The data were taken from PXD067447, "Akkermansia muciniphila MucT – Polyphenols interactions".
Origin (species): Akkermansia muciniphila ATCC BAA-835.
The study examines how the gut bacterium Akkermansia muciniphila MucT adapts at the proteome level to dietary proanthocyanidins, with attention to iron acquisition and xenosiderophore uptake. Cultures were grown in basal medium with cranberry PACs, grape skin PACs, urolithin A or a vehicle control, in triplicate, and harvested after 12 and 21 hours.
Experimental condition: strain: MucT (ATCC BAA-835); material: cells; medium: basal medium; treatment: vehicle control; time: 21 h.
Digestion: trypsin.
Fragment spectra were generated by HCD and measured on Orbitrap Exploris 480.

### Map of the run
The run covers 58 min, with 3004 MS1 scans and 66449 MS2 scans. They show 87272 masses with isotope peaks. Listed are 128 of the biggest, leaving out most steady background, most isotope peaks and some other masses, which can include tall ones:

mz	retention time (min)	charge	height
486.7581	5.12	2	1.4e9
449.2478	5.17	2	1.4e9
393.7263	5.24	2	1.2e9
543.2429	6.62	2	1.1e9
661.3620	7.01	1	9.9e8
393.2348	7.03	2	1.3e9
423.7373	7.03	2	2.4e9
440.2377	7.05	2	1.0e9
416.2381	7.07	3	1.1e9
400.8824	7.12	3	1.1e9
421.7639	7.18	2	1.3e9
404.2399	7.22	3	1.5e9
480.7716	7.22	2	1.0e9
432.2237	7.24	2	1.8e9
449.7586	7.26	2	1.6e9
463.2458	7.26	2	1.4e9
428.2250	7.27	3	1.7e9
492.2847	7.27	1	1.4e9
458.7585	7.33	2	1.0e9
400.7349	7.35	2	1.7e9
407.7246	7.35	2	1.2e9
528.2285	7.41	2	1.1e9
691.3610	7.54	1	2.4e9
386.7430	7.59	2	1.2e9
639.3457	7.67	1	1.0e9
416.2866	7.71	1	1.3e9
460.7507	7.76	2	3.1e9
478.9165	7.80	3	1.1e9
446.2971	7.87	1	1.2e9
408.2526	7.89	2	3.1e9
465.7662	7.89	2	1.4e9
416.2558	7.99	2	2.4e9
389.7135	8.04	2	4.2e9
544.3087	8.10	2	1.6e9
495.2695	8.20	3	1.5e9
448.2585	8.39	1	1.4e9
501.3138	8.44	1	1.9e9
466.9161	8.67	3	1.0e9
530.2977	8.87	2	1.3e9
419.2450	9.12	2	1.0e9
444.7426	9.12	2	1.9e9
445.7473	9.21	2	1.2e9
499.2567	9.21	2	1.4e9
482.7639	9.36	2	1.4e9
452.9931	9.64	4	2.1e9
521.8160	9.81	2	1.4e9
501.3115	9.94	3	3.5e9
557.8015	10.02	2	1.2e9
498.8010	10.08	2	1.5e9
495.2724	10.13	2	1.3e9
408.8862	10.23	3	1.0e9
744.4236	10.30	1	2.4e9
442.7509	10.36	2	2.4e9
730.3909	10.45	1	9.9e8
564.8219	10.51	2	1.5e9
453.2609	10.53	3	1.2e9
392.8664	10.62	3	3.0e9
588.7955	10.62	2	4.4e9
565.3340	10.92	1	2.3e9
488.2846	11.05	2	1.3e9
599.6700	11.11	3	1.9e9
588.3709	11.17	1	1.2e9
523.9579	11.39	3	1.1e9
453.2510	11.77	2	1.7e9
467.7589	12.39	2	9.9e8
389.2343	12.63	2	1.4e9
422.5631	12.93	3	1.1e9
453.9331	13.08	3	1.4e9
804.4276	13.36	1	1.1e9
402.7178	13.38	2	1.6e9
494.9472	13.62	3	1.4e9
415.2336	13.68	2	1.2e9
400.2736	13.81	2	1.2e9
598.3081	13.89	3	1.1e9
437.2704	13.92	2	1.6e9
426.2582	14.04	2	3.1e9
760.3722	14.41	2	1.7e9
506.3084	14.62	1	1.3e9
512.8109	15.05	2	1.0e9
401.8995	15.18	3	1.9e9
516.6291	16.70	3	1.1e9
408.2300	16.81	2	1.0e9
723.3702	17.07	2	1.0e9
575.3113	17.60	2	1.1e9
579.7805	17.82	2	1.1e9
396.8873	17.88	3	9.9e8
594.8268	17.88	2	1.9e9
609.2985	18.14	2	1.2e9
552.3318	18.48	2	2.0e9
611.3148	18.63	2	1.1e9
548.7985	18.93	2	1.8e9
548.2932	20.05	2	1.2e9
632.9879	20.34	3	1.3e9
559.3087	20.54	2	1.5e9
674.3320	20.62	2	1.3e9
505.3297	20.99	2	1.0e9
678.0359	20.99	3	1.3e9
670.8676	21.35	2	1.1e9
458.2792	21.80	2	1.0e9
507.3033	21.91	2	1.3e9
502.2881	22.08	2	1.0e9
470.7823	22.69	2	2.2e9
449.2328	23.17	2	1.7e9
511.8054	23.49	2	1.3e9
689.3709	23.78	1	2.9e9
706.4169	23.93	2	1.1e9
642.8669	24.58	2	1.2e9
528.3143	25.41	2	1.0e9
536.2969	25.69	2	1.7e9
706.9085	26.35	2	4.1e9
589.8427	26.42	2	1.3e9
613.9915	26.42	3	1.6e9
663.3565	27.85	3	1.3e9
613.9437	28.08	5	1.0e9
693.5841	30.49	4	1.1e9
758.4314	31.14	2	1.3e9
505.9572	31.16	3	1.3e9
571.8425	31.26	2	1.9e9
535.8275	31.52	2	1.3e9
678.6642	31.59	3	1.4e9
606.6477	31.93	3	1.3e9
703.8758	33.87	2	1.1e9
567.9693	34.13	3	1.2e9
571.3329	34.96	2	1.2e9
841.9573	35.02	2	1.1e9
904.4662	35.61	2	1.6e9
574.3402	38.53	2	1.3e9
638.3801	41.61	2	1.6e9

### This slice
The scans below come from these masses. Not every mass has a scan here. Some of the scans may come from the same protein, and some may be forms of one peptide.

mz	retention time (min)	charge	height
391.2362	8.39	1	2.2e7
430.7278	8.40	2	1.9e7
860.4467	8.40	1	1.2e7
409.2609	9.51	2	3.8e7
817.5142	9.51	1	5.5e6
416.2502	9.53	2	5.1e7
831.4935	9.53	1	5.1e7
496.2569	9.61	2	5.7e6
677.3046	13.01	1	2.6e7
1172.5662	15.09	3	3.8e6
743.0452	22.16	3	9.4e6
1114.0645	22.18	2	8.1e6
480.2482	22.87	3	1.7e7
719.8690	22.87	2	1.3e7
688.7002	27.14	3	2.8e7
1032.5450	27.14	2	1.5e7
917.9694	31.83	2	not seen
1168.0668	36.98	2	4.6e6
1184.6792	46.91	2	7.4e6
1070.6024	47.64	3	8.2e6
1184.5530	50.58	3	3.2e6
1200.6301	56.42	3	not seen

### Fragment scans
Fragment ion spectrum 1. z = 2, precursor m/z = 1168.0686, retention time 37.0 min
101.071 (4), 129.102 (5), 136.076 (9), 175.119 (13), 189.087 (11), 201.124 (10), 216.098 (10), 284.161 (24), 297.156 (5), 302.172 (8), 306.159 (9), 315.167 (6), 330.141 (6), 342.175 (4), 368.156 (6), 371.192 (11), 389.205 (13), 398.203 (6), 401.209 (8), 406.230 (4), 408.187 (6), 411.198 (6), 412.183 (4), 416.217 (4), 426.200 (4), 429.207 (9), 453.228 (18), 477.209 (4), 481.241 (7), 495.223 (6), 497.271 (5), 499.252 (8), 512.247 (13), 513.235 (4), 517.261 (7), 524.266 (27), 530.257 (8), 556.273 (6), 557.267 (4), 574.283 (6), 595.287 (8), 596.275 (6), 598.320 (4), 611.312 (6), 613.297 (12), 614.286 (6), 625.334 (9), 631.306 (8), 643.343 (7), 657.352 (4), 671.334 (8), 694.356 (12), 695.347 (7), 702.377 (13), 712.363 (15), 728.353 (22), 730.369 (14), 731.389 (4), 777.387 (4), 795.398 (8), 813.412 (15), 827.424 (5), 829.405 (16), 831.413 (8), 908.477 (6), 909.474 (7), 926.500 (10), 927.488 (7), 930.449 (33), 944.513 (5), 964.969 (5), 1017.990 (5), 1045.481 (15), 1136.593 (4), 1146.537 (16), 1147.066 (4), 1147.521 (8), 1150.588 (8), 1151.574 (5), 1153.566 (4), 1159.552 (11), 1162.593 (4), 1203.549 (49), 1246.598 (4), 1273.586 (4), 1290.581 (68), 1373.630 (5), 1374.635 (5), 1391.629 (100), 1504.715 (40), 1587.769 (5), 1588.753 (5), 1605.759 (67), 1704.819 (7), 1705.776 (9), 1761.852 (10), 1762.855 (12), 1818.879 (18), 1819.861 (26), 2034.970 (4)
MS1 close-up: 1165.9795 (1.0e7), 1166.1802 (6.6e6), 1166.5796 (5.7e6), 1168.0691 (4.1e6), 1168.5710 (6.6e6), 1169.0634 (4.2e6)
Peak labels: 175.119 -> y1 +R; 306.159 -> y2 +M; 453.228 -> y3 +F; 524.266 -> y4 +A; 671.334 -> y5 +F; 728.353 -> y6 +G; 829.405 -> y7 +T; 930.449 -> y8 +T; 1045.481 -> y9 +D; 1146.537 -> y10 +T; 1203.549 -> y11 +G; 1290.581 -> y12 +S; 1391.629 -> y13 +T; 1504.715 -> y14 +L; 1605.759 -> y15 +T; 1704.819 -> y16 +V; 1761.852 -> y17 +G; 1818.879 -> y18 +G; 189.087 -> b2 +TS; 302.172 -> b3 +I; 389.205 -> b4 +S; 517.261 -> b5 +Q; 574.283 -> b6 +G; 631.306 -> b7 +G; 730.369 -> b8 +V; 831.413 -> b9 +T; 944.513 -> b10 +L; 1373.630 -> y13-H2O; 964.969 -> y19-H2O++; 284.161 -> b3-H2O; 371.192 -> b4-H2O; 499.252 -> b5-H2O; 556.273 -> b6-H2O; 613.297 -> b7-H2O; 614.286 -> b7-NH3; 712.363 -> b8-H2O; 813.412 -> b9-H2O; 926.500 -> b10-H2O; 927.488 -> b10-NH3; 702.377 -> a8; 1159.552 -> parent-NH3++; 201.124 -> internal SI; 216.098 -> internal SQ; 315.167 -> internal GGVT; 330.141 -> internal SQGG; 342.175 -> internal QGGV; 416.217 -> internal SISQ; 101.071 -> imm(Q); 1374.635 -> y13-H2O isotope; 1762.855 -> y17 isotope
Proposed peptide: TSISQGGVTLTSGTDTTGFAFMR
Confidence in the match: confident, 99%
Protein: Outer membrane autotransporter barrel domain protein (Amuc_1537, B2ULH1)

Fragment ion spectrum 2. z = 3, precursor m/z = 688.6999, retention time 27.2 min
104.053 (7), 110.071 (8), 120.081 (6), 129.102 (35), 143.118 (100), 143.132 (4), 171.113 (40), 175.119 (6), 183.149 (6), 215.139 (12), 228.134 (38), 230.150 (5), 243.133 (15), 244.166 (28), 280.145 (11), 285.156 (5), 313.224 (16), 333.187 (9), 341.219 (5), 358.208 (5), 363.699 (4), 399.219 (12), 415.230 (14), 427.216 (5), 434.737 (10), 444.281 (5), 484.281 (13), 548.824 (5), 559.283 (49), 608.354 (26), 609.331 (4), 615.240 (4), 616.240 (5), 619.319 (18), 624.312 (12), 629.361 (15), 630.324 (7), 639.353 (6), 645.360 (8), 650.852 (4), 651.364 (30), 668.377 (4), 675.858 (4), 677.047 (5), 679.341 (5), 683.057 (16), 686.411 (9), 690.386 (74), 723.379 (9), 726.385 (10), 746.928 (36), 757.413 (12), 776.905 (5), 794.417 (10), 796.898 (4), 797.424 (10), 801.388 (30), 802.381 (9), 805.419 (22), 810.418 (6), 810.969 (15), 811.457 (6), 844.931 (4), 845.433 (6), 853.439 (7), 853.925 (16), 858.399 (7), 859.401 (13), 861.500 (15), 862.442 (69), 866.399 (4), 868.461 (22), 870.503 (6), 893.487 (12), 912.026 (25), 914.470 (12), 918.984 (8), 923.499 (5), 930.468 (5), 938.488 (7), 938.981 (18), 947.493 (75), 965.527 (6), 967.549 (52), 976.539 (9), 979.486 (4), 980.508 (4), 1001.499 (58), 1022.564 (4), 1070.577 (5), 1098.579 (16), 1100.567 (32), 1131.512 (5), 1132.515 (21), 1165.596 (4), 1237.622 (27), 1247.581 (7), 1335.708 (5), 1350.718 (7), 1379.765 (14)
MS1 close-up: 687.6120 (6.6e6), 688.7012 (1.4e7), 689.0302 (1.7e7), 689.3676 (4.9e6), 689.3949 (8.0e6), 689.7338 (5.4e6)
Peak labels: 175.119 -> y1 +R; 333.187 -> y3 +AS; 559.283 -> y5 +PE; 280.145 -> y5++; 630.324 -> y6 +A; 801.388 -> y8 +NG; 914.470 -> y9 +L; 1001.499 -> y10 +S; 1100.567 -> y11 +V; 1237.622 -> y12 +H; 619.319 -> y12++; 1350.718 -> y13 +L; 675.858 -> y13++; 726.385 -> y14++ +T; 776.905 -> y15++ +T; 805.419 -> y16++ +G; 862.442 -> y17++ +N; 918.984 -> y18++ +I; 947.493 -> y19++ +G; 171.113 -> b2 +AV; 228.134 -> b3 +G; 341.219 -> b4 +I; 796.898 -> y16-NH3++; 853.439 -> y17-H2O++; 853.925 -> y17-NH3++; 938.488 -> y19-H2O++; 938.981 -> y19-NH3++; 143.118 -> a2; 313.224 -> a4; 215.139 -> internal TL; 285.156 -> internal GIN; 110.071 -> imm(H)
Proposed peptide: AVGINGTTLHVSLNGAPEASR
Confidence in the match: confident, 99%
Protein: Outer membrane autotransporter barrel domain protein (Amuc_1537, B2ULH1)
Another precursor seems to contribute: IETTKIPADRIGELIGPGGK (3+), giving 243.133 -> b2; 358.208 -> y4; 415.230 -> y5; 686.411 -> b6; 1379.765 -> y14

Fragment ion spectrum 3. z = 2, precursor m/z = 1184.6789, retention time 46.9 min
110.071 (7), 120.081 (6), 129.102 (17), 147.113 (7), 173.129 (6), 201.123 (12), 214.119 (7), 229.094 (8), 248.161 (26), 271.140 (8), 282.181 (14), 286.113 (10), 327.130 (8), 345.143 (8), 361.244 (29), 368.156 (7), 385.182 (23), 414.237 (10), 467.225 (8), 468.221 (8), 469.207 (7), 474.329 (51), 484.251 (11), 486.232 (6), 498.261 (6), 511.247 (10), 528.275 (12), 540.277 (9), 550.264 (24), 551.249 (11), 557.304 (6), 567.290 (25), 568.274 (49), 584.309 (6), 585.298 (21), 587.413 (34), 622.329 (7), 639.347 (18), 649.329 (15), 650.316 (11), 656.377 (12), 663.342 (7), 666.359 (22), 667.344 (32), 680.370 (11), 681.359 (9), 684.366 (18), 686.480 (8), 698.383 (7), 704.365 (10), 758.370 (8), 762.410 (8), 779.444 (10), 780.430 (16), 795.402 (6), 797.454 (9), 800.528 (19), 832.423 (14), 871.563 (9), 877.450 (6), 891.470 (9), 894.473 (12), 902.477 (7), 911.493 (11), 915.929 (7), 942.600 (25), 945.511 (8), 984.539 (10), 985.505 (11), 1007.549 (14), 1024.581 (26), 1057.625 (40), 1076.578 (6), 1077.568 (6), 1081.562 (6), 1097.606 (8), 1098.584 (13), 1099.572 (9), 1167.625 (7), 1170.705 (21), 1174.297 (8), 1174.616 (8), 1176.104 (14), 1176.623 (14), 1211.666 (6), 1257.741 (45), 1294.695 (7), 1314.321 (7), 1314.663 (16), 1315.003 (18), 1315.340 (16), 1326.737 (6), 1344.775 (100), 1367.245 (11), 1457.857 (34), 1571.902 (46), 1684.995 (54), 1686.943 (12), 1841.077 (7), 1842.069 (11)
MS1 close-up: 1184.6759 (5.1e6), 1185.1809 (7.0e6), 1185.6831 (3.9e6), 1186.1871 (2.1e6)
Peak labels: 147.113 -> y1 +K; 248.161 -> y2 +T; 361.244 -> y3 +I; 474.329 -> y4 +L; 587.413 -> y5 +I; 686.480 -> y6 +V; 800.528 -> y7 +N; 871.563 -> y8 +A; 942.600 -> y9 +A; 1057.625 -> y10 +D; 1170.705 -> y11 +L; 1257.741 -> y12 +S; 1344.775 -> y13 +S; 1457.857 -> y14 +L; 1571.902 -> y15 +N; 1684.995 -> y16 +L; 1841.077 -> y18 +GV; 201.123 -> b2 +VT; 414.237 -> b4 +VN; 528.275 -> b5 +N; 585.298 -> b6 +G; 684.366 -> b7 +V; 797.454 -> b8 +L; 911.493 -> b9 +N; 1024.581 -> b10 +L; 129.102 -> y1-H2O; 282.181 -> b3-H2O; 511.247 -> b5-NH3; 567.290 -> b6-H2O; 568.274 -> b6-NH3; 666.359 -> b7-H2O; 667.344 -> b7-NH3; 779.444 -> b8-H2O; 780.430 -> b8-NH3; 894.473 -> b9-NH3; 1007.549 -> b10-NH3; 1294.695 -> b13-NH3; 173.129 -> a2; 557.304 -> a6; 656.377 -> a7; 214.119 -> internal VN; 229.094 -> internal NN; 271.140 -> internal NGV; 286.113 -> internal NNG; 385.182 -> internal VNNG; 1842.069 -> y18 isotope
Proposed peptide: VTVNNGVLNLSSLDAANVILITK
Confidence in the match: confident, 99%
Protein: Outer membrane autotransporter barrel domain protein (Amuc_1537, B2ULH1)

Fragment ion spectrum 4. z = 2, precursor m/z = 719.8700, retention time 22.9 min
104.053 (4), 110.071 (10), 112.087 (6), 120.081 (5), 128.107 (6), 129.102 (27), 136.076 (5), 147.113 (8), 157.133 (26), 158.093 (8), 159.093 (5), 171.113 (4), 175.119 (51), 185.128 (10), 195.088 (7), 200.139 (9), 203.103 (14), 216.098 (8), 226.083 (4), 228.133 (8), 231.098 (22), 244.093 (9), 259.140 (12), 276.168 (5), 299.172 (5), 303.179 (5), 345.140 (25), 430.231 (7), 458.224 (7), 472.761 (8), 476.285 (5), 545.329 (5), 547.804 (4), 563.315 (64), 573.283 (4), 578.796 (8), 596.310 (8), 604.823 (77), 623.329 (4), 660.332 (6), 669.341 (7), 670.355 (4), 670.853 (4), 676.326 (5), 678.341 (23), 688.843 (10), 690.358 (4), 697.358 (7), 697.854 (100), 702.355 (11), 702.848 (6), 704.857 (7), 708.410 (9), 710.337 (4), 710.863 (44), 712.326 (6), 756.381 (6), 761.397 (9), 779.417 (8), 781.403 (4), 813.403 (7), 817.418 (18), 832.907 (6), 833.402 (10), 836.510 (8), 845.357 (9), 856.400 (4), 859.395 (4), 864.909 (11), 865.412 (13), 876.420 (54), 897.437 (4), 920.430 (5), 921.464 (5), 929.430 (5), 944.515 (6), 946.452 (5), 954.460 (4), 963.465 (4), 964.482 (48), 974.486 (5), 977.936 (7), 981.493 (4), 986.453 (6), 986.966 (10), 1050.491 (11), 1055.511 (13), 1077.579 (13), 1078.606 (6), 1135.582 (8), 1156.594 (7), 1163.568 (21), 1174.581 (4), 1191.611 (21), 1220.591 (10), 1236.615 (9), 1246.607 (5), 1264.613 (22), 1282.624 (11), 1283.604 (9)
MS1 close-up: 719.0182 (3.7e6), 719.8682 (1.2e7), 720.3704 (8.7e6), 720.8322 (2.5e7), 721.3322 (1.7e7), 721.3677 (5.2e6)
Peak labels: 175.119 -> y1 +R; 276.168 -> y2 +T; 476.285 -> y4 +SL; 563.315 -> y5 +S; 678.341 -> y6 +D; 547.804 -> y9++ +IFR; 604.823 -> y10++ +N; 669.341 -> y11++ +E; 231.098 -> b2 +TE; 345.140 -> b3 +N; 458.224 -> b4 +I; 761.397 -> b6 +FR; 876.420 -> b7 +D; 963.465 -> b8 +S; 1050.491 -> b9 +S; 1163.568 -> b10 +L; 1264.613 -> b11 +T; 158.093 -> y1-NH3; 259.140 -> y2-NH3; 660.332 -> y6-H2O; 817.418 -> y7-NH3; 964.482 -> y8-NH3; 1077.579 -> y9-NH3; 1191.611 -> y10-NH3; 596.310 -> y10-NH3++; 859.395 -> b7-NH3; 573.283 -> b10-H2O++; 1246.607 -> b11-H2O; 203.103 -> a2; 430.231 -> a4; 1236.615 -> a11; 710.863 -> parent-H2O++; 200.139 -> internal NI-CO; 216.098 -> internal EN-CO; 226.083 -> internal EN-H2O; 228.133 -> internal NI; 244.093 -> internal EN; 112.087 -> imm(R-NH3); 120.081 -> imm(F)
Proposed peptide: TENIFRDSSLTR
Confidence in the match: confident, 99%
Protein: Outer membrane autotransporter barrel domain protein (Amuc_1537, B2ULH1)

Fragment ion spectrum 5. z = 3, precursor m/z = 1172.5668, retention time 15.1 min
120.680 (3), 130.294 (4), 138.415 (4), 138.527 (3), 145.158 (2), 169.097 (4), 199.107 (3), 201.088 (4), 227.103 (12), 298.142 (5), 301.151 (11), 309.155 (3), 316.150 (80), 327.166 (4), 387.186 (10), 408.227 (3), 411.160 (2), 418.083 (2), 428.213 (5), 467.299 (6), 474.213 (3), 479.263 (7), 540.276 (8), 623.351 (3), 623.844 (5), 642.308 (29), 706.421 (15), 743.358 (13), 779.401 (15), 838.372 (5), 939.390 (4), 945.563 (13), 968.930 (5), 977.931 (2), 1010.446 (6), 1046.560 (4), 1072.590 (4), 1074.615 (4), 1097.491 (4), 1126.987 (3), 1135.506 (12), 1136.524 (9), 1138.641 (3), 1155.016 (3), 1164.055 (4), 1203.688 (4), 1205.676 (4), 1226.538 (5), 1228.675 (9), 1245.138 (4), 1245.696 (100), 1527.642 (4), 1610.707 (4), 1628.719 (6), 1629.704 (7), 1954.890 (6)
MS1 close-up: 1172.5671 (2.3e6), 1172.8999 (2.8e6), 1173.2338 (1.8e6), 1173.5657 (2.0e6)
Peak labels: no assignments
Proposed peptide: none found

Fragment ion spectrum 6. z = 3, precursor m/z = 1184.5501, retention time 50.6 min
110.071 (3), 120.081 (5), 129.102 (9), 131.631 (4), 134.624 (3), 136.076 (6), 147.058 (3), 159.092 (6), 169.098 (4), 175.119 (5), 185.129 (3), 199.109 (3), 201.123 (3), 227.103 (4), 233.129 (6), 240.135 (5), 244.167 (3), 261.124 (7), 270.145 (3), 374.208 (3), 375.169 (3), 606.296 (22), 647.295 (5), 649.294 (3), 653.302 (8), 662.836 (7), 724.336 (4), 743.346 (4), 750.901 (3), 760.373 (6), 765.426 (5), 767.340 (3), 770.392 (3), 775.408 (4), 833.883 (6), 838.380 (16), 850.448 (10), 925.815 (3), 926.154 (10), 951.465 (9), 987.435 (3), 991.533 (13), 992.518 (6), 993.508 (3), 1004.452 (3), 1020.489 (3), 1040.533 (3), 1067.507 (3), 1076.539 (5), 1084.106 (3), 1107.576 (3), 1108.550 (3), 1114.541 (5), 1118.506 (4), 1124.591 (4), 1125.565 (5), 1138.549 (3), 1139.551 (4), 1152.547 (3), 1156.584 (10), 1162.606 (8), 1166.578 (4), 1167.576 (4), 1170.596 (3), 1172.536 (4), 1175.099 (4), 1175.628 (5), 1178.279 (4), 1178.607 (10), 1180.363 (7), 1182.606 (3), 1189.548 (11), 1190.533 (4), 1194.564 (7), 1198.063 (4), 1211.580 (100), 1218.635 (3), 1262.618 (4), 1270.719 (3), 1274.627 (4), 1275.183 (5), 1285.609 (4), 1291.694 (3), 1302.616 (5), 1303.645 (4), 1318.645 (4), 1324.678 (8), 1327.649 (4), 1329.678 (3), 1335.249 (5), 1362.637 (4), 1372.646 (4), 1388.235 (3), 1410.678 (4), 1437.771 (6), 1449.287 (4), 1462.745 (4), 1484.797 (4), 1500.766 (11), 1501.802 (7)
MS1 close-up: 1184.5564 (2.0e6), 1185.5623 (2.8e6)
Peak labels: no assignments
Proposed peptide: none found

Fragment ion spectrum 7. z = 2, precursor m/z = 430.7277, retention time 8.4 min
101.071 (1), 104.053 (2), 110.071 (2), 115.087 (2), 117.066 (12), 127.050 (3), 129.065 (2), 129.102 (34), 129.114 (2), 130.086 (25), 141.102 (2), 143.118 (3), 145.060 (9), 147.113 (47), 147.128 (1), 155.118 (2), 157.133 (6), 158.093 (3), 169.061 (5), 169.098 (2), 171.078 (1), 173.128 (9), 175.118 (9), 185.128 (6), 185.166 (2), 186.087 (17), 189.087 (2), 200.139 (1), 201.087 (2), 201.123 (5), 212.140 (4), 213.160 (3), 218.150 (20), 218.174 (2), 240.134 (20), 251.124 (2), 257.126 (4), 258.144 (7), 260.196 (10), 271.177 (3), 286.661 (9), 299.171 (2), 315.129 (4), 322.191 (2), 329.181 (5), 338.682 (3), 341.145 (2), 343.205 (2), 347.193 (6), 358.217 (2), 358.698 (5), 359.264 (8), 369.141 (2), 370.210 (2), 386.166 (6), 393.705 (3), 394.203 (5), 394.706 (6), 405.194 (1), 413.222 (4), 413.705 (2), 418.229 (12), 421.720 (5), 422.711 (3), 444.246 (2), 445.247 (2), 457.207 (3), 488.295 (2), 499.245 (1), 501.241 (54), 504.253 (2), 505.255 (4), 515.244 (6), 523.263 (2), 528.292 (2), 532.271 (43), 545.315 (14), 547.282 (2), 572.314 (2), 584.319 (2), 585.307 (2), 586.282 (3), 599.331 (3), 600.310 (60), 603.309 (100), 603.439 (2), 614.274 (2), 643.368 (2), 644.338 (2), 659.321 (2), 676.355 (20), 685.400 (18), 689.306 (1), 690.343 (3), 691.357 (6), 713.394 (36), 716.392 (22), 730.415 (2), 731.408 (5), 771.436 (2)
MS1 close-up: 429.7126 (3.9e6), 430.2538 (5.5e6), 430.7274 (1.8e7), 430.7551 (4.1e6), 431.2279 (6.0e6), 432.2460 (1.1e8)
Peak labels: 147.113 -> y1 +K; 218.150 -> y2 +A; 347.193 -> y3 +E; 418.229 -> y4 +A; 532.271 -> y5 +N; 603.309 -> y6 +A; 716.392 -> y7 +L; 358.698 -> y7++; 145.060 -> b2 +GS; 258.144 -> b3 +L; 329.181 -> b4 +A; 129.102 -> y1-H2O; 130.086 -> y1-NH3; 200.139 -> y2-H2O; 201.123 -> y2-NH3; 515.244 -> y5-NH3; 586.282 -> y6-NH3; 393.705 -> y8-NH3++; 127.050 -> b2-H2O; 240.134 -> b3-H2O; 117.066 -> a2; 421.720 -> parent-H2O++; 157.133 -> internal LA-CO; 158.093 -> internal AN-CO; 185.128 -> internal LA; 186.087 -> internal AN; 201.087 -> internal AE; 257.126 -> internal ANA; 299.171 -> internal LAN; 315.129 -> internal NAE; 370.210 -> internal LANA; 386.166 -> internal ANAE
Proposed peptide: GSLANAEAK
Confidence in the match: confident, 99%
Protein: Outer membrane autotransporter barrel domain protein (Amuc_1537, B2ULH1)
Another precursor seems to contribute: AGRTDVLK (2+), giving 129.065 -> b2; 260.196 -> y2; 359.264 -> y3; 501.241 -> b5; 600.310 -> b6; 713.394 -> b7

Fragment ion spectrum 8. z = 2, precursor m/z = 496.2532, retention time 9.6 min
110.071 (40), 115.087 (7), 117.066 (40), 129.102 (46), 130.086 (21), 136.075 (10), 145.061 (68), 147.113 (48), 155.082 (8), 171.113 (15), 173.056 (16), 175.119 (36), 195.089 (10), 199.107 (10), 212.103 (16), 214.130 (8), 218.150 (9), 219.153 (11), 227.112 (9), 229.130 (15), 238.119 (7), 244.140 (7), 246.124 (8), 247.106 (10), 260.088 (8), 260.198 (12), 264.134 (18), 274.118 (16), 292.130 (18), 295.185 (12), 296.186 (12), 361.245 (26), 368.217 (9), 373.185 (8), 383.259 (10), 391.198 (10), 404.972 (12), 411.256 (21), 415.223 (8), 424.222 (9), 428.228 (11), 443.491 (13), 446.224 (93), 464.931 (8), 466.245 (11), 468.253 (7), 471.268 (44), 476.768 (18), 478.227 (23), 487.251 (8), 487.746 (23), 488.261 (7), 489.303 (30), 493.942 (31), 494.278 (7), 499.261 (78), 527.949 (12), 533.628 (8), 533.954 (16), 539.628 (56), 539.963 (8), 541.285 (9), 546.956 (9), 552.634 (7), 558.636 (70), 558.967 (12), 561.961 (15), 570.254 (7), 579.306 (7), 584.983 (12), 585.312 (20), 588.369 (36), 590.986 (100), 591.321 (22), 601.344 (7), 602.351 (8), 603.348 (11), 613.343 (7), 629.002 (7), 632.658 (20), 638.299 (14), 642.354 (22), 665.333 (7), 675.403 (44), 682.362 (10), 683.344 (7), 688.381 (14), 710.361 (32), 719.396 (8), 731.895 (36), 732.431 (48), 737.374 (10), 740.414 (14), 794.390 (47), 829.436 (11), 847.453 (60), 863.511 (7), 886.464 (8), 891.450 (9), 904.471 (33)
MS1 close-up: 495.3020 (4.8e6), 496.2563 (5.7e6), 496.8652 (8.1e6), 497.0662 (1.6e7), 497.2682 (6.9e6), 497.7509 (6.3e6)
Peak labels: 147.113 -> y1 +K; 260.198 -> y2 +I; 361.245 -> y3 +T; 489.303 -> y4 +Q; 588.369 -> y5 +V; 675.403 -> y6 +S; 732.431 -> y7 +G; 847.453 -> y8 +N(deam); 904.471 -> y9 +G; 145.061 -> b2 +SG; 260.088 -> b3 +N(deam); 129.102 -> y1-H2O; 130.086 -> y1-NH3; 829.436 -> y8-H2O; 415.223 -> y8-H2O++; 886.464 -> y9-H2O; 117.066 -> a2; 487.251 -> parent-H2O++; 487.746 -> parent-NH3++
Proposed peptide: SGN(deam)GSVQTIK
Confidence in the match: tentative, 45%
Alternative assignments: SGN(deam)GSVQTLK [tentative, 45%]
Mass alone cannot separate the I and L versions.
Protein: Outer membrane autotransporter barrel domain protein (Amuc_1537, B2ULH1)

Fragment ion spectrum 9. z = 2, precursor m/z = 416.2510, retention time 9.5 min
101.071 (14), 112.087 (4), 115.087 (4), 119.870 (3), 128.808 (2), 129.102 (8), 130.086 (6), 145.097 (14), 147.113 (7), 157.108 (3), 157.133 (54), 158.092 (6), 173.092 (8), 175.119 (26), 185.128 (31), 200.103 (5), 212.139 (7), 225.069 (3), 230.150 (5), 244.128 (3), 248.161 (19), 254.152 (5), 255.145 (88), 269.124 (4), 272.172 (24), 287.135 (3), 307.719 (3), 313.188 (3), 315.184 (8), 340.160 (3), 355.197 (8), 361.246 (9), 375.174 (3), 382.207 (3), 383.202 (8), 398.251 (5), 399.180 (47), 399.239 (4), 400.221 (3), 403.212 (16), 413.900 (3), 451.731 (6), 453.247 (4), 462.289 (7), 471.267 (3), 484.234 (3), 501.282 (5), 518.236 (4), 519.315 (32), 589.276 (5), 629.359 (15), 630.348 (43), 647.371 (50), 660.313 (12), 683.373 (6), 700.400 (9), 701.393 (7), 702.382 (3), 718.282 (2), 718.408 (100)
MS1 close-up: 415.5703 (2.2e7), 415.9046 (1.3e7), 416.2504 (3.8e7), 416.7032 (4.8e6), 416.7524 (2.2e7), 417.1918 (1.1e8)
Peak labels: 147.113 -> y1 +K; 248.161 -> y2 +T; 361.246 -> y3 +L; 462.289 -> y4 +T; 519.315 -> y5 +G; 647.371 -> y6 +Q; 718.408 -> y7 +A; 185.128 -> b2 +IA; 313.188 -> b3 +Q; 129.102 -> y1-H2O; 130.086 -> y1-NH3; 230.150 -> y2-H2O; 629.359 -> y6-H2O; 630.348 -> y6-NH3; 315.184 -> y6-H2O++; 700.400 -> y7-H2O; 701.393 -> y7-NH3; 453.247 -> b5-H2O; 157.133 -> a2; 200.103 -> internal AQ; 269.124 -> internal QGT-H2O; 287.135 -> internal QGT; 400.221 -> internal QGTL; 101.071 -> imm(Q)
Proposed peptide: IAQGTLTK
Confidence in the match: confident, 99%
Protein: Outer membrane autotransporter barrel domain protein (Amuc_1537, B2ULH1)
Another precursor seems to contribute: TAAADPMR (2+), giving 173.092 -> b2; 175.119 -> y1; 244.128 -> b3; 403.212 -> y3; 518.236 -> y4; 589.276 -> y5; 660.313 -> y6

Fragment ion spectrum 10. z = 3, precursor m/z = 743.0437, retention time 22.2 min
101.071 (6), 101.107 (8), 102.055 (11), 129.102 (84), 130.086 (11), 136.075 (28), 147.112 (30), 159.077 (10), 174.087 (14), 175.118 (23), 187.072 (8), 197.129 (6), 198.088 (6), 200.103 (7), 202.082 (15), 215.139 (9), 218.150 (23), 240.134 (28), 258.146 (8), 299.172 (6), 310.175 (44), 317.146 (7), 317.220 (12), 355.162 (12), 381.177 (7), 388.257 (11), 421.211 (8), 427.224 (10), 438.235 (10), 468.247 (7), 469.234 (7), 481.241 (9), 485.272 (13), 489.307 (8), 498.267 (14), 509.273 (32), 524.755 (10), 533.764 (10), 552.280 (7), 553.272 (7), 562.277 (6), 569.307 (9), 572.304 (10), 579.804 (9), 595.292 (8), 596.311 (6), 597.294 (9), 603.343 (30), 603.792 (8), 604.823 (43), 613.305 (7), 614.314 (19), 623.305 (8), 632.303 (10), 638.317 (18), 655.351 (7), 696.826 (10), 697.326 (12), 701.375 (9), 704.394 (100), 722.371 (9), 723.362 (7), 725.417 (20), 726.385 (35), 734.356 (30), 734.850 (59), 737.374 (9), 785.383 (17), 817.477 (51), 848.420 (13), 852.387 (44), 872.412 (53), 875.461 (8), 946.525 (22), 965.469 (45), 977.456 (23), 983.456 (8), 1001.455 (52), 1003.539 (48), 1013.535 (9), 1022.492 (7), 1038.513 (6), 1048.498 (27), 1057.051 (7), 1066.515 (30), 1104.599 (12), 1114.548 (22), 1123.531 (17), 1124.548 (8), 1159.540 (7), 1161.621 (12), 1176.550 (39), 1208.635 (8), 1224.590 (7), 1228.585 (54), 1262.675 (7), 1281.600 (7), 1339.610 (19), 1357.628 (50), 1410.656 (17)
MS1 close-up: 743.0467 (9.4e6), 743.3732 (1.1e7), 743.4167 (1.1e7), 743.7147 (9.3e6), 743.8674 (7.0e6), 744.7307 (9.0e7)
Peak labels: 147.112 -> y1 +K; 218.150 -> y2 +A; 317.220 -> y3 +V; 388.257 -> y4 +A; 489.307 -> y5 +T; 603.343 -> y6 +N; 704.394 -> y7 +T; 817.477 -> y8 +I; 946.525 -> y9 +E; 1003.539 -> y10 +G; 1104.599 -> y11 +T; 1161.621 -> y12 +G; 1262.675 -> y13 +T; 1013.535 -> y19++; 1057.051 -> y20++ +S; 202.082 -> b2 +NS; 852.387 -> b7; 965.469 -> b8 +L; 1066.515 -> b9 +T; 533.764 -> b9++; 1123.531 -> b10 +G; 562.277 -> b10++; 1224.590 -> b11 +T; 1281.600 -> b12 +G; 1410.656 -> b13 +E; 129.102 -> y1-H2O; 130.086 -> y1-NH3; 572.304 -> y12-H2O++; 1048.498 -> b9-H2O; 524.755 -> b9-H2O++; 553.272 -> b10-H2O++; 603.792 -> b11-H2O++; 632.303 -> b12-H2O++; 696.826 -> b13-H2O++; 697.326 -> b13-NH3++; 174.087 -> a2; 737.374 -> parent-NH3+++; 317.146 -> internal TNT; 101.107 -> imm(K); 102.055 -> imm(E); 136.075 -> imm(Y)
Proposed peptide: NSTTRYELTGTGEITNTAVAK
Confidence in the match: confident, 99%
Protein: Outer membrane autotransporter barrel domain protein (Amuc_1537, B2ULH1)
Another precursor seems to contribute: KENLESFEAQYK (2+), giving 258.146 -> b2; 310.175 -> y2; 438.235 -> y3; 485.272 -> b4; 509.273 -> y4; 614.314 -> b5; 638.317 -> y5; 785.383 -> y6; 848.420 -> b7; 872.412 -> y7; 977.456 -> b8; 1001.455 -> y8; 1114.548 -> y9; 1176.550 -> b10; 1228.585 -> y10; 1357.628 -> y11

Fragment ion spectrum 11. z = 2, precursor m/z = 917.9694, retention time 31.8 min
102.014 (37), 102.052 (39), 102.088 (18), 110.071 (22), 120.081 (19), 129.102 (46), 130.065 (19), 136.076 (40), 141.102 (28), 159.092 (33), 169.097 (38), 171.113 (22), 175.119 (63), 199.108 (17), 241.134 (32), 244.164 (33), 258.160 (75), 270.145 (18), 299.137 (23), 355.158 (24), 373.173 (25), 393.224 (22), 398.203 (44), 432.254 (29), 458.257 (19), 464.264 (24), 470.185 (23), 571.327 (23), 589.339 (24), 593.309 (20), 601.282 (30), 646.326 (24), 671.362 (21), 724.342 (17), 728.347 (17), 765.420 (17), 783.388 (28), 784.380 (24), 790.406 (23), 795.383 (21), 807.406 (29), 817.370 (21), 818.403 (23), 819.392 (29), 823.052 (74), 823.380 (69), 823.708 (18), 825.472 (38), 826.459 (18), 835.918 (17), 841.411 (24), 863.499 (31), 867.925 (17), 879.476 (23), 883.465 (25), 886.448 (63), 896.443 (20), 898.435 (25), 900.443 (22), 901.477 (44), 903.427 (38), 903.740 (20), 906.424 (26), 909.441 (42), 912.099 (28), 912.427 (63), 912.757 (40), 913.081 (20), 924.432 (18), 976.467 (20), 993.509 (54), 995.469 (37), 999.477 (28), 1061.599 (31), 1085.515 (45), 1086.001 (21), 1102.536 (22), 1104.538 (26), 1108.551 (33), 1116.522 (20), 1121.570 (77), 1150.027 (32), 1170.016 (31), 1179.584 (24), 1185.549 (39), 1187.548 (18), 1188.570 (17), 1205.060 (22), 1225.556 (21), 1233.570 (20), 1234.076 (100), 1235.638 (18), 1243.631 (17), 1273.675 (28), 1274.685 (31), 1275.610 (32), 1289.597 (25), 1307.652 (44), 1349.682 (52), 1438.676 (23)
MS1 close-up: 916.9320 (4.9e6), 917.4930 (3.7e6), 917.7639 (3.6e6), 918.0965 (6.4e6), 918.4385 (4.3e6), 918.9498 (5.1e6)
Peak labels: 175.119 -> y1 +R; 393.224 -> y3 +FA; 464.264 -> y4 +A; 765.420 -> y7 +STL; 879.476 -> y8 +N; 993.509 -> y9 +N; 1121.570 -> y10 +Q; 1349.682 -> y12 +DI; 171.113 -> b2 +LG; 373.173 -> b4 +DS; 601.282 -> b6 +ID; 1104.538 -> y10-NH3; 355.158 -> b4-H2O; 120.081 -> imm(F)
Proposed peptide: LGDSIDIQNNSTLAFAR
Confidence in the match: confident, 99%
Protein: Outer membrane autotransporter barrel domain protein (Amuc_1537, B2ULH1)
Another precursor seems to contribute: SNPPPPSIPGGTPPPPSIPTPPAAPSVPK (3+), giving 244.164 -> y2; 299.137 -> b3; 790.406 -> b8; 863.499 -> y9; 1061.599 -> y11

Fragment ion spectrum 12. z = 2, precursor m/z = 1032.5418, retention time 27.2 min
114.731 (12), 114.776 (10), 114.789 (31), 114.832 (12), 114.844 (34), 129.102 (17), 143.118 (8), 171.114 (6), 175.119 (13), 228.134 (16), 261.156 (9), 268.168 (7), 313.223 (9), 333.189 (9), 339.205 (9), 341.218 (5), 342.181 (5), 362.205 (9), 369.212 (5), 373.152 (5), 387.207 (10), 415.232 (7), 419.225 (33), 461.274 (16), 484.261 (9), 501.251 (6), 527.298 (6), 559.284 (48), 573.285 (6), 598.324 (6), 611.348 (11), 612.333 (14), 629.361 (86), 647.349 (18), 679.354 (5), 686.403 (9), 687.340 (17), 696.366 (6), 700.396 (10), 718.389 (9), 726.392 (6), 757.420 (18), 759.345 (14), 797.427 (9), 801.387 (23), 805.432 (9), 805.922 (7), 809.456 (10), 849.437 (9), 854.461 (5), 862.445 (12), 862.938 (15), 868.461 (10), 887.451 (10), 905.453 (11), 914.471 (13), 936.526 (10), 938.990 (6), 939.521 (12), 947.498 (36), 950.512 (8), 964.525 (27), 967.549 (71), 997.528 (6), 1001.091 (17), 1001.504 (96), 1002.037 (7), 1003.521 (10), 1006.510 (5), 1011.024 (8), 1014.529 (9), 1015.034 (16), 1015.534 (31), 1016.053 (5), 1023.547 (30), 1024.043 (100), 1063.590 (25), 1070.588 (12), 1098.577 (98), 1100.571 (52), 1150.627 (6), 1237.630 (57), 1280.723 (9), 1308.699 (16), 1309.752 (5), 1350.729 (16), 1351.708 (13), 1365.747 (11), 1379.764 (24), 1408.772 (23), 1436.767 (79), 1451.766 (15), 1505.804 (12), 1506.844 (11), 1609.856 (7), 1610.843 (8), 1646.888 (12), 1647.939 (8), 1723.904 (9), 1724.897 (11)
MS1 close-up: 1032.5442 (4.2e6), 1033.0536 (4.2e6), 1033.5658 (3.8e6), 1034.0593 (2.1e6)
Same neutral mass as scan 2, in a different charge state and at about the same time. The peaks in common include that scan's y10, y11, y12, y13, y14++, y16++, y17++ and y19++.
Peak labels: 175.119 -> y1 +R; 333.189 -> y3 +AS; 559.284 -> y5 +PE; 687.340 -> y7 +GA; 801.387 -> y8 +N; 914.471 -> y9 +L; 1001.504 -> y10 +S; 501.251 -> y10++; 1100.571 -> y11 +V; 1237.630 -> y12 +H; 1350.729 -> y13 +L; 1451.766 -> y14 +T; 726.392 -> y14++; 1609.856 -> y16 +GT; 805.432 -> y16++; 1723.904 -> y17 +N; 862.445 -> y17++; 947.498 -> y19++ +GI; 171.114 -> b2 +AV; 228.134 -> b3 +G; 341.218 -> b4 +I; 964.525 -> b10; 1063.590 -> b11 +V; 1150.627 -> b12 +S; 1505.804 -> b16; 938.990 -> y19-NH3++; 696.366 -> b8-H2O; 809.456 -> b9-H2O; 143.118 -> a2; 313.223 -> a4; 936.526 -> a10; 1023.547 -> parent-H2O++; 1024.043 -> parent-NH3++; 342.181 -> internal GING; 1724.897 -> y17 isotope
Proposed peptide: AVGINGTTLHVSLNGAPEASR
Confidence in the match: confident, 99%
Protein: Outer membrane autotransporter barrel domain protein (Amuc_1537, B2ULH1)

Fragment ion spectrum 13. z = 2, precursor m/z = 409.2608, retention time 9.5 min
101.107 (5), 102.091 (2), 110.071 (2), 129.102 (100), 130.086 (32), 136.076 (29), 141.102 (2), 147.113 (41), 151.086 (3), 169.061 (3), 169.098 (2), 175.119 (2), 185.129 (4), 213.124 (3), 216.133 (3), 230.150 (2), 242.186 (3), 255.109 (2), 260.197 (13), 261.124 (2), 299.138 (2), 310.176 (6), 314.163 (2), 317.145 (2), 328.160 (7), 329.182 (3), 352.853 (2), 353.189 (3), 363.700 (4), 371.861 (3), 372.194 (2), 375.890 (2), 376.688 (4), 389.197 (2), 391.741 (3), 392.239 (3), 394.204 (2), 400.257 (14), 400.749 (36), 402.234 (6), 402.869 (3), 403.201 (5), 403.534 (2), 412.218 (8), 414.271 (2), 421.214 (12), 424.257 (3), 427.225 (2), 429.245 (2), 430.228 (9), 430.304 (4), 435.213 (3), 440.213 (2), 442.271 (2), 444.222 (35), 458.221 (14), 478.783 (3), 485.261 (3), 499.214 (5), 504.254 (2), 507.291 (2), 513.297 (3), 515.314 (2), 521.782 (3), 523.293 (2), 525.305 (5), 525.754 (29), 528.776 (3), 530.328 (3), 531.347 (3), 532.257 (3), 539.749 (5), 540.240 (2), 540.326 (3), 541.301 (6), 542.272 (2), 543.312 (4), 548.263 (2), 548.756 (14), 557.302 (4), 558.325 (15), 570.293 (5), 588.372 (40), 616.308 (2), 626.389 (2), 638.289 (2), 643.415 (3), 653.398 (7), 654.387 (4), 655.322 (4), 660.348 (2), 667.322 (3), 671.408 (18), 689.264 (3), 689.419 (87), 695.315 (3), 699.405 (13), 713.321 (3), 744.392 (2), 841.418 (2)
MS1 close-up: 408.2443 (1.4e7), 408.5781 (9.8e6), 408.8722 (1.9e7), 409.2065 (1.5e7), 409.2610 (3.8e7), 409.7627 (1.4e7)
Peak labels: 147.113 -> y1 +K; 260.197 -> y2 +L; 430.304 -> y4 +GL; 531.347 -> y5 +T; 588.372 -> y6 +G; 689.419 -> y7 +T; 230.150 -> b2 +KT; 558.325 -> b6; 671.408 -> b7 +L; 129.102 -> y1-H2O; 130.086 -> y1-NH3; 242.186 -> y2-H2O; 213.124 -> b2-NH3; 427.225 -> b5-H2O; 541.301 -> b6-NH3; 653.398 -> b7-H2O; 654.387 -> b7-NH3; 101.107 -> a1; 530.328 -> a6; 643.415 -> a7; 400.257 -> parent-H2O++; 400.749 -> parent-NH3++; 317.145 -> internal TGTG; 329.182 -> internal GTGL
Proposed peptide: KTGTGLLK
Confidence in the match: confident, 99%
Protein: Outer membrane autotransporter barrel domain protein (Amuc_1537, B2ULH1)

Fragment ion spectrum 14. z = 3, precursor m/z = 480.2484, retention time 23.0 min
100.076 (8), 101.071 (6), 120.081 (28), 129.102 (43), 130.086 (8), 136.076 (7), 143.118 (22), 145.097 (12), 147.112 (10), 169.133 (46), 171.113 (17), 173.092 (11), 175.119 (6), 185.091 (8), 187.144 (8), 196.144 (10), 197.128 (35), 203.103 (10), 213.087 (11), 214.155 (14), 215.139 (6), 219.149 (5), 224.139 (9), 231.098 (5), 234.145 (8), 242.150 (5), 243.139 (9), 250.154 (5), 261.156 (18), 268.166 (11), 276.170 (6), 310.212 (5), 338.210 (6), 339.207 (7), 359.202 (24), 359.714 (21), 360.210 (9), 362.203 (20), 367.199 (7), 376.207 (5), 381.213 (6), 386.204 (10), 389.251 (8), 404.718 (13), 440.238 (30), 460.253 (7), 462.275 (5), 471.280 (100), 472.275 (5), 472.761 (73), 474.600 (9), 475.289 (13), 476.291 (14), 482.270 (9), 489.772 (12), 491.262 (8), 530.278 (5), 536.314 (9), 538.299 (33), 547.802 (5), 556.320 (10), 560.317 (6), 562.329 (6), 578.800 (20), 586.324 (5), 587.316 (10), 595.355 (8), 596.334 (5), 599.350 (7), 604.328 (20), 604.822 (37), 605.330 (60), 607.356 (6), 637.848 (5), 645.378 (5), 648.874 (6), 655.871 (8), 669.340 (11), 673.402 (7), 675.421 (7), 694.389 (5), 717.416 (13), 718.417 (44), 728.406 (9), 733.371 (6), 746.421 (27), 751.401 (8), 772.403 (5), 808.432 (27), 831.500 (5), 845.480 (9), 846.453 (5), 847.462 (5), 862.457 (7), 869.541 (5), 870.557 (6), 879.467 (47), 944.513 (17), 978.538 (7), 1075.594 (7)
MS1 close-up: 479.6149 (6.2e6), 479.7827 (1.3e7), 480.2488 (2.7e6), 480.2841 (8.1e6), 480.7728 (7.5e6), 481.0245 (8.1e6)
Same neutral mass as scan 4, at another charge and at about the same time. The peaks in common include scan 4's b2, y1, y2, y9++, y10++ and y11++.
Peak labels: 175.119 -> y1 +R; 276.170 -> y2 +T; 389.251 -> y3 +L; 491.262 -> y8++; 547.802 -> y9++ +I; 604.822 -> y10++ +N; 669.340 -> y11++ +E; 231.098 -> b2 +TE; 213.087 -> b2-H2O; 203.103 -> a2; 120.081 -> imm(F)
Proposed peptide: TENIFRDSSLTR
Confidence in the match: fairly confident, 90%
Protein: Outer membrane autotransporter barrel domain protein (Amuc_1537, B2ULH1)
Another precursor seems to contribute: ATIANKFVPVAGGSAFKNK (4+), giving 147.112 -> y1; 173.092 -> b2; 261.156 -> y2; 599.350 -> b6; 607.356 -> y5; 694.389 -> y6; 746.421 -> b7; 808.432 -> y8; 879.467 -> y9; 978.538 -> y10; 1075.594 -> y11

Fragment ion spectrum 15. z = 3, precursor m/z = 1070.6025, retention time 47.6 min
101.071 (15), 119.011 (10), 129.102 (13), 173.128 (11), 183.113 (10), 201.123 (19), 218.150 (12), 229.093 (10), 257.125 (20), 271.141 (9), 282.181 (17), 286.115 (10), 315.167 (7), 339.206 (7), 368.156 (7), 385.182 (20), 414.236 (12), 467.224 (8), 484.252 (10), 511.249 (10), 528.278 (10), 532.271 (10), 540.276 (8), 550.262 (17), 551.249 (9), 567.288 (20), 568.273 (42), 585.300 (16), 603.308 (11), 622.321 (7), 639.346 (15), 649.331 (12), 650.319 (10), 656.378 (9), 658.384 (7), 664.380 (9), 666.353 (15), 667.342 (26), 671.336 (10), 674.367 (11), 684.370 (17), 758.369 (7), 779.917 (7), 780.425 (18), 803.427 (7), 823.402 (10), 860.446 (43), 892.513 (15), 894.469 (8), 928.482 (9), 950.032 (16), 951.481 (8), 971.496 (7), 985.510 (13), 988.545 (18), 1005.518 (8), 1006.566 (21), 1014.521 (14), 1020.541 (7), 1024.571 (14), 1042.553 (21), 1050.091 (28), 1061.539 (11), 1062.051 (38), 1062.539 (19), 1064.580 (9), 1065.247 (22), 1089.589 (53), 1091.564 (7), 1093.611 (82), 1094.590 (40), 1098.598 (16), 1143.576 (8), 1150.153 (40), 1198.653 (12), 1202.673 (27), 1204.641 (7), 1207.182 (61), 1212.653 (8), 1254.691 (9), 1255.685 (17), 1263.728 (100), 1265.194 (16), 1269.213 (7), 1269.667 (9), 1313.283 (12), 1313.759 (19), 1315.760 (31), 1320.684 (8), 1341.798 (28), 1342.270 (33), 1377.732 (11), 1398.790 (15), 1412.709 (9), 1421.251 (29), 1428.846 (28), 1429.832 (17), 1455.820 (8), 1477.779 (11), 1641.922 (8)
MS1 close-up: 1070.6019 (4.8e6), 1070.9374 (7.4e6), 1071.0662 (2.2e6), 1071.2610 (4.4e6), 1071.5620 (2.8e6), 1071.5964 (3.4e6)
Relative to scan 3, this peptide measures about 841.44 Da heavier. Recurring here: that scan's b2, b4, b5, b6, b7 and b10. Moved by the same mass: that scan's y1 to 988.545 (y10 here), y2 to 1089.589 (y11 here), y3 to 1202.673 (y12 here), y4 to 1315.760 (y13 here), y5 to 1428.846 (y14 here).
Peak labels: 218.150 -> y2 +AK; 532.271 -> y5 +NAE; 603.308 -> y6 +A; 803.427 -> y8 +SL; 860.446 -> y9 +G; 988.545 -> y10 +K; 1089.589 -> y11 +T; 1202.673 -> y12 +I; 1315.760 -> y13 +L; 658.384 -> y13++; 1428.846 -> y14 +I; 892.513 -> y18++; 950.032 -> y19++ +D; 1006.566 -> y20++ +L; 1050.091 -> y21++ +S; 1093.611 -> y22++ +S; 1150.153 -> y23++ +L; 1207.182 -> y24++ +N; 1263.728 -> y25++ +L; 1398.790 -> y28++ +NGV; 1455.820 -> y29++ +N; 201.123 -> b2 +VT; 414.236 -> b4 +VN; 528.278 -> b5 +N; 585.300 -> b6 +G; 684.370 -> b7 +V; 1024.571 -> b10 +LNL; 1198.653 -> b12 +SS; 129.102 -> y1-H2O; 1254.691 -> y25-H2O++; 183.113 -> b2-H2O; 282.181 -> b3-H2O; 511.249 -> b5-NH3; 567.288 -> b6-H2O; 568.273 -> b6-NH3; 666.353 -> b7-H2O; 667.342 -> b7-NH3; 780.425 -> b8-NH3; 894.469 -> b9-NH3; 1094.590 -> b11-NH3; 173.128 -> a2; 656.378 -> a7; 1064.580 -> parent-H2O+++; 229.093 -> internal NN; 257.125 -> internal AAN; 271.141 -> internal NGV; 286.115 -> internal NNG; 315.167 -> internal TVN; 385.182 -> internal VNNG
Proposed peptide: VTVNNGVLNLSSLDAANVILITKGSLANAEAK
Confidence in the match: confident, 99%
Protein: Outer membrane autotransporter barrel domain protein (Amuc_1537, B2ULH1)

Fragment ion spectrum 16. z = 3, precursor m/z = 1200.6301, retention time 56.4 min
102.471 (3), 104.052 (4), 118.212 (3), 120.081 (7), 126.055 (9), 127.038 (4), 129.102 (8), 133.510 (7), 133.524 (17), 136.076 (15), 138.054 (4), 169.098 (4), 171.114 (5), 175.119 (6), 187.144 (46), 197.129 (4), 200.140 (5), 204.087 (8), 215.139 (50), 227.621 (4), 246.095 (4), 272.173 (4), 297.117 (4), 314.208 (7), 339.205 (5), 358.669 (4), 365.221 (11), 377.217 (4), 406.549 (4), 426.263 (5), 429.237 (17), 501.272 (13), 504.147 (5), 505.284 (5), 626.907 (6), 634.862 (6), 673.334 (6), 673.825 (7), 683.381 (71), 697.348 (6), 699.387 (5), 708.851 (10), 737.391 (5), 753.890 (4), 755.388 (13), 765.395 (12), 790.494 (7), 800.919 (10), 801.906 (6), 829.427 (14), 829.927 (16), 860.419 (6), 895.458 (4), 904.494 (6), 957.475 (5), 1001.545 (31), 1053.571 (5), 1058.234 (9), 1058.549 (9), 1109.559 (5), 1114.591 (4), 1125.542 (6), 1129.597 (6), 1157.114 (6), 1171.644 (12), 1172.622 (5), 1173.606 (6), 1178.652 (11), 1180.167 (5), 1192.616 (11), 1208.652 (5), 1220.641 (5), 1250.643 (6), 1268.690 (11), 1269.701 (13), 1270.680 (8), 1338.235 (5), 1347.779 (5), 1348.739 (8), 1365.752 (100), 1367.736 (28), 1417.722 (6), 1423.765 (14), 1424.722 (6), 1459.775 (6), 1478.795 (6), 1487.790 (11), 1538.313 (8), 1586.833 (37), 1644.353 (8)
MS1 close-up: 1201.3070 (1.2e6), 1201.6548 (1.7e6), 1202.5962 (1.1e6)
Peak labels: 175.119 -> y1 +R; 904.494 -> y7; 1001.545 -> y8 +P; 501.272 -> y8++; 1171.644 -> y10 +GL; 1268.690 -> y11 +P; 634.862 -> y11++; 1365.752 -> y12 +P; 683.381 -> y12++; 215.139 -> b2 +TL; 314.208 -> b3 +V; 429.237 -> b4 +D; 755.388 -> b8; 1348.739 -> y12-NH3; 1478.795 -> y29-NH3++; 197.129 -> b2-H2O; 737.391 -> b8-H2O; 187.144 -> a2; 171.114 -> internal LG; 365.221 -> internal LPPG; 120.081 -> imm(F); 136.076 -> imm(Y); 1269.701 -> y11 isotope
Proposed peptide: TLVDPTGAGDTFLGALAGYLSTLPPGLPPFEEVKR
Confidence in the match: fairly confident, 90%
Protein: PfkB domain protein (Amuc_1917, B2UNL4)

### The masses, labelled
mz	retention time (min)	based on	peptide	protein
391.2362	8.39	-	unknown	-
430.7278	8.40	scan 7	GSLANAEAK	Outer membrane autotransporter barrel domain protein (B2ULH1)
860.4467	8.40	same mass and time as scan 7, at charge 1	GSLANAEAK	Outer membrane autotransporter barrel domain protein (B2ULH1)
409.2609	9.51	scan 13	KTGTGLLK	Outer membrane autotransporter barrel domain protein (B2ULH1)
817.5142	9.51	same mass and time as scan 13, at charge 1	KTGTGLLK	Outer membrane autotransporter barrel domain protein (B2ULH1)
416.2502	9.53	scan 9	IAQGTLTK	Outer membrane autotransporter barrel domain protein (B2ULH1)
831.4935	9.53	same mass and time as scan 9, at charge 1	IAQGTLTK	Outer membrane autotransporter barrel domain protein (B2ULH1)
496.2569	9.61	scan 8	SGN(deam)GSVQTIK (I or L uncertain)	Outer membrane autotransporter barrel domain protein (B2ULH1)
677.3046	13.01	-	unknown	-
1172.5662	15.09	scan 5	unknown	-
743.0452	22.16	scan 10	NSTTRYELTGTGEITNTAVAK	Outer membrane autotransporter barrel domain protein (B2ULH1)
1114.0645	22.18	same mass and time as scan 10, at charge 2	NSTTRYELTGTGEITNTAVAK	Outer membrane autotransporter barrel domain protein (B2ULH1)
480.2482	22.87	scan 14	TENIFRDSSLTR	Outer membrane autotransporter barrel domain protein (B2ULH1)
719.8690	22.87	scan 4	TENIFRDSSLTR	Outer membrane autotransporter barrel domain protein (B2ULH1)
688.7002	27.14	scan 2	AVGINGTTLHVSLNGAPEASR	Outer membrane autotransporter barrel domain protein (B2ULH1)
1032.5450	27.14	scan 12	AVGINGTTLHVSLNGAPEASR	Outer membrane autotransporter barrel domain protein (B2ULH1)
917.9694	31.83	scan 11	LGDSIDIQNNSTLAFAR	Outer membrane autotransporter barrel domain protein (B2ULH1)
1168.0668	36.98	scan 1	TSISQGGVTLTSGTDTTGFAFMR	Outer membrane autotransporter barrel domain protein (B2ULH1)
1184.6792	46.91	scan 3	VTVNNGVLNLSSLDAANVILITK	Outer membrane autotransporter barrel domain protein (B2ULH1)
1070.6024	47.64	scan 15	VTVNNGVLNLSSLDAANVILITKGSLANAEAK	Outer membrane autotransporter barrel domain protein (B2ULH1)
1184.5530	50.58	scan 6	unknown	-
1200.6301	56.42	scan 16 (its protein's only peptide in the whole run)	TLVDPTGAGDTFLGALAGYLSTLPPGLPPFEEVKR	PfkB domain protein (B2UNL4) (rests on one peptide)

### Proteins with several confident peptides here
- Scans 1, 2, 3, 4, 7, 8, 9, 10, 11, 12, 13, 14 and 15: 11 peptides of Outer membrane autotransporter barrel domain protein (Amuc_1537, B2ULH1). These scans cover residues 1115-1135, 1235-1242, 1411-1433, 1715-1722, 1988-2004, 2107-2138, 2322-2342, 2586-2595 and 2768-2779 of its 3152 residues.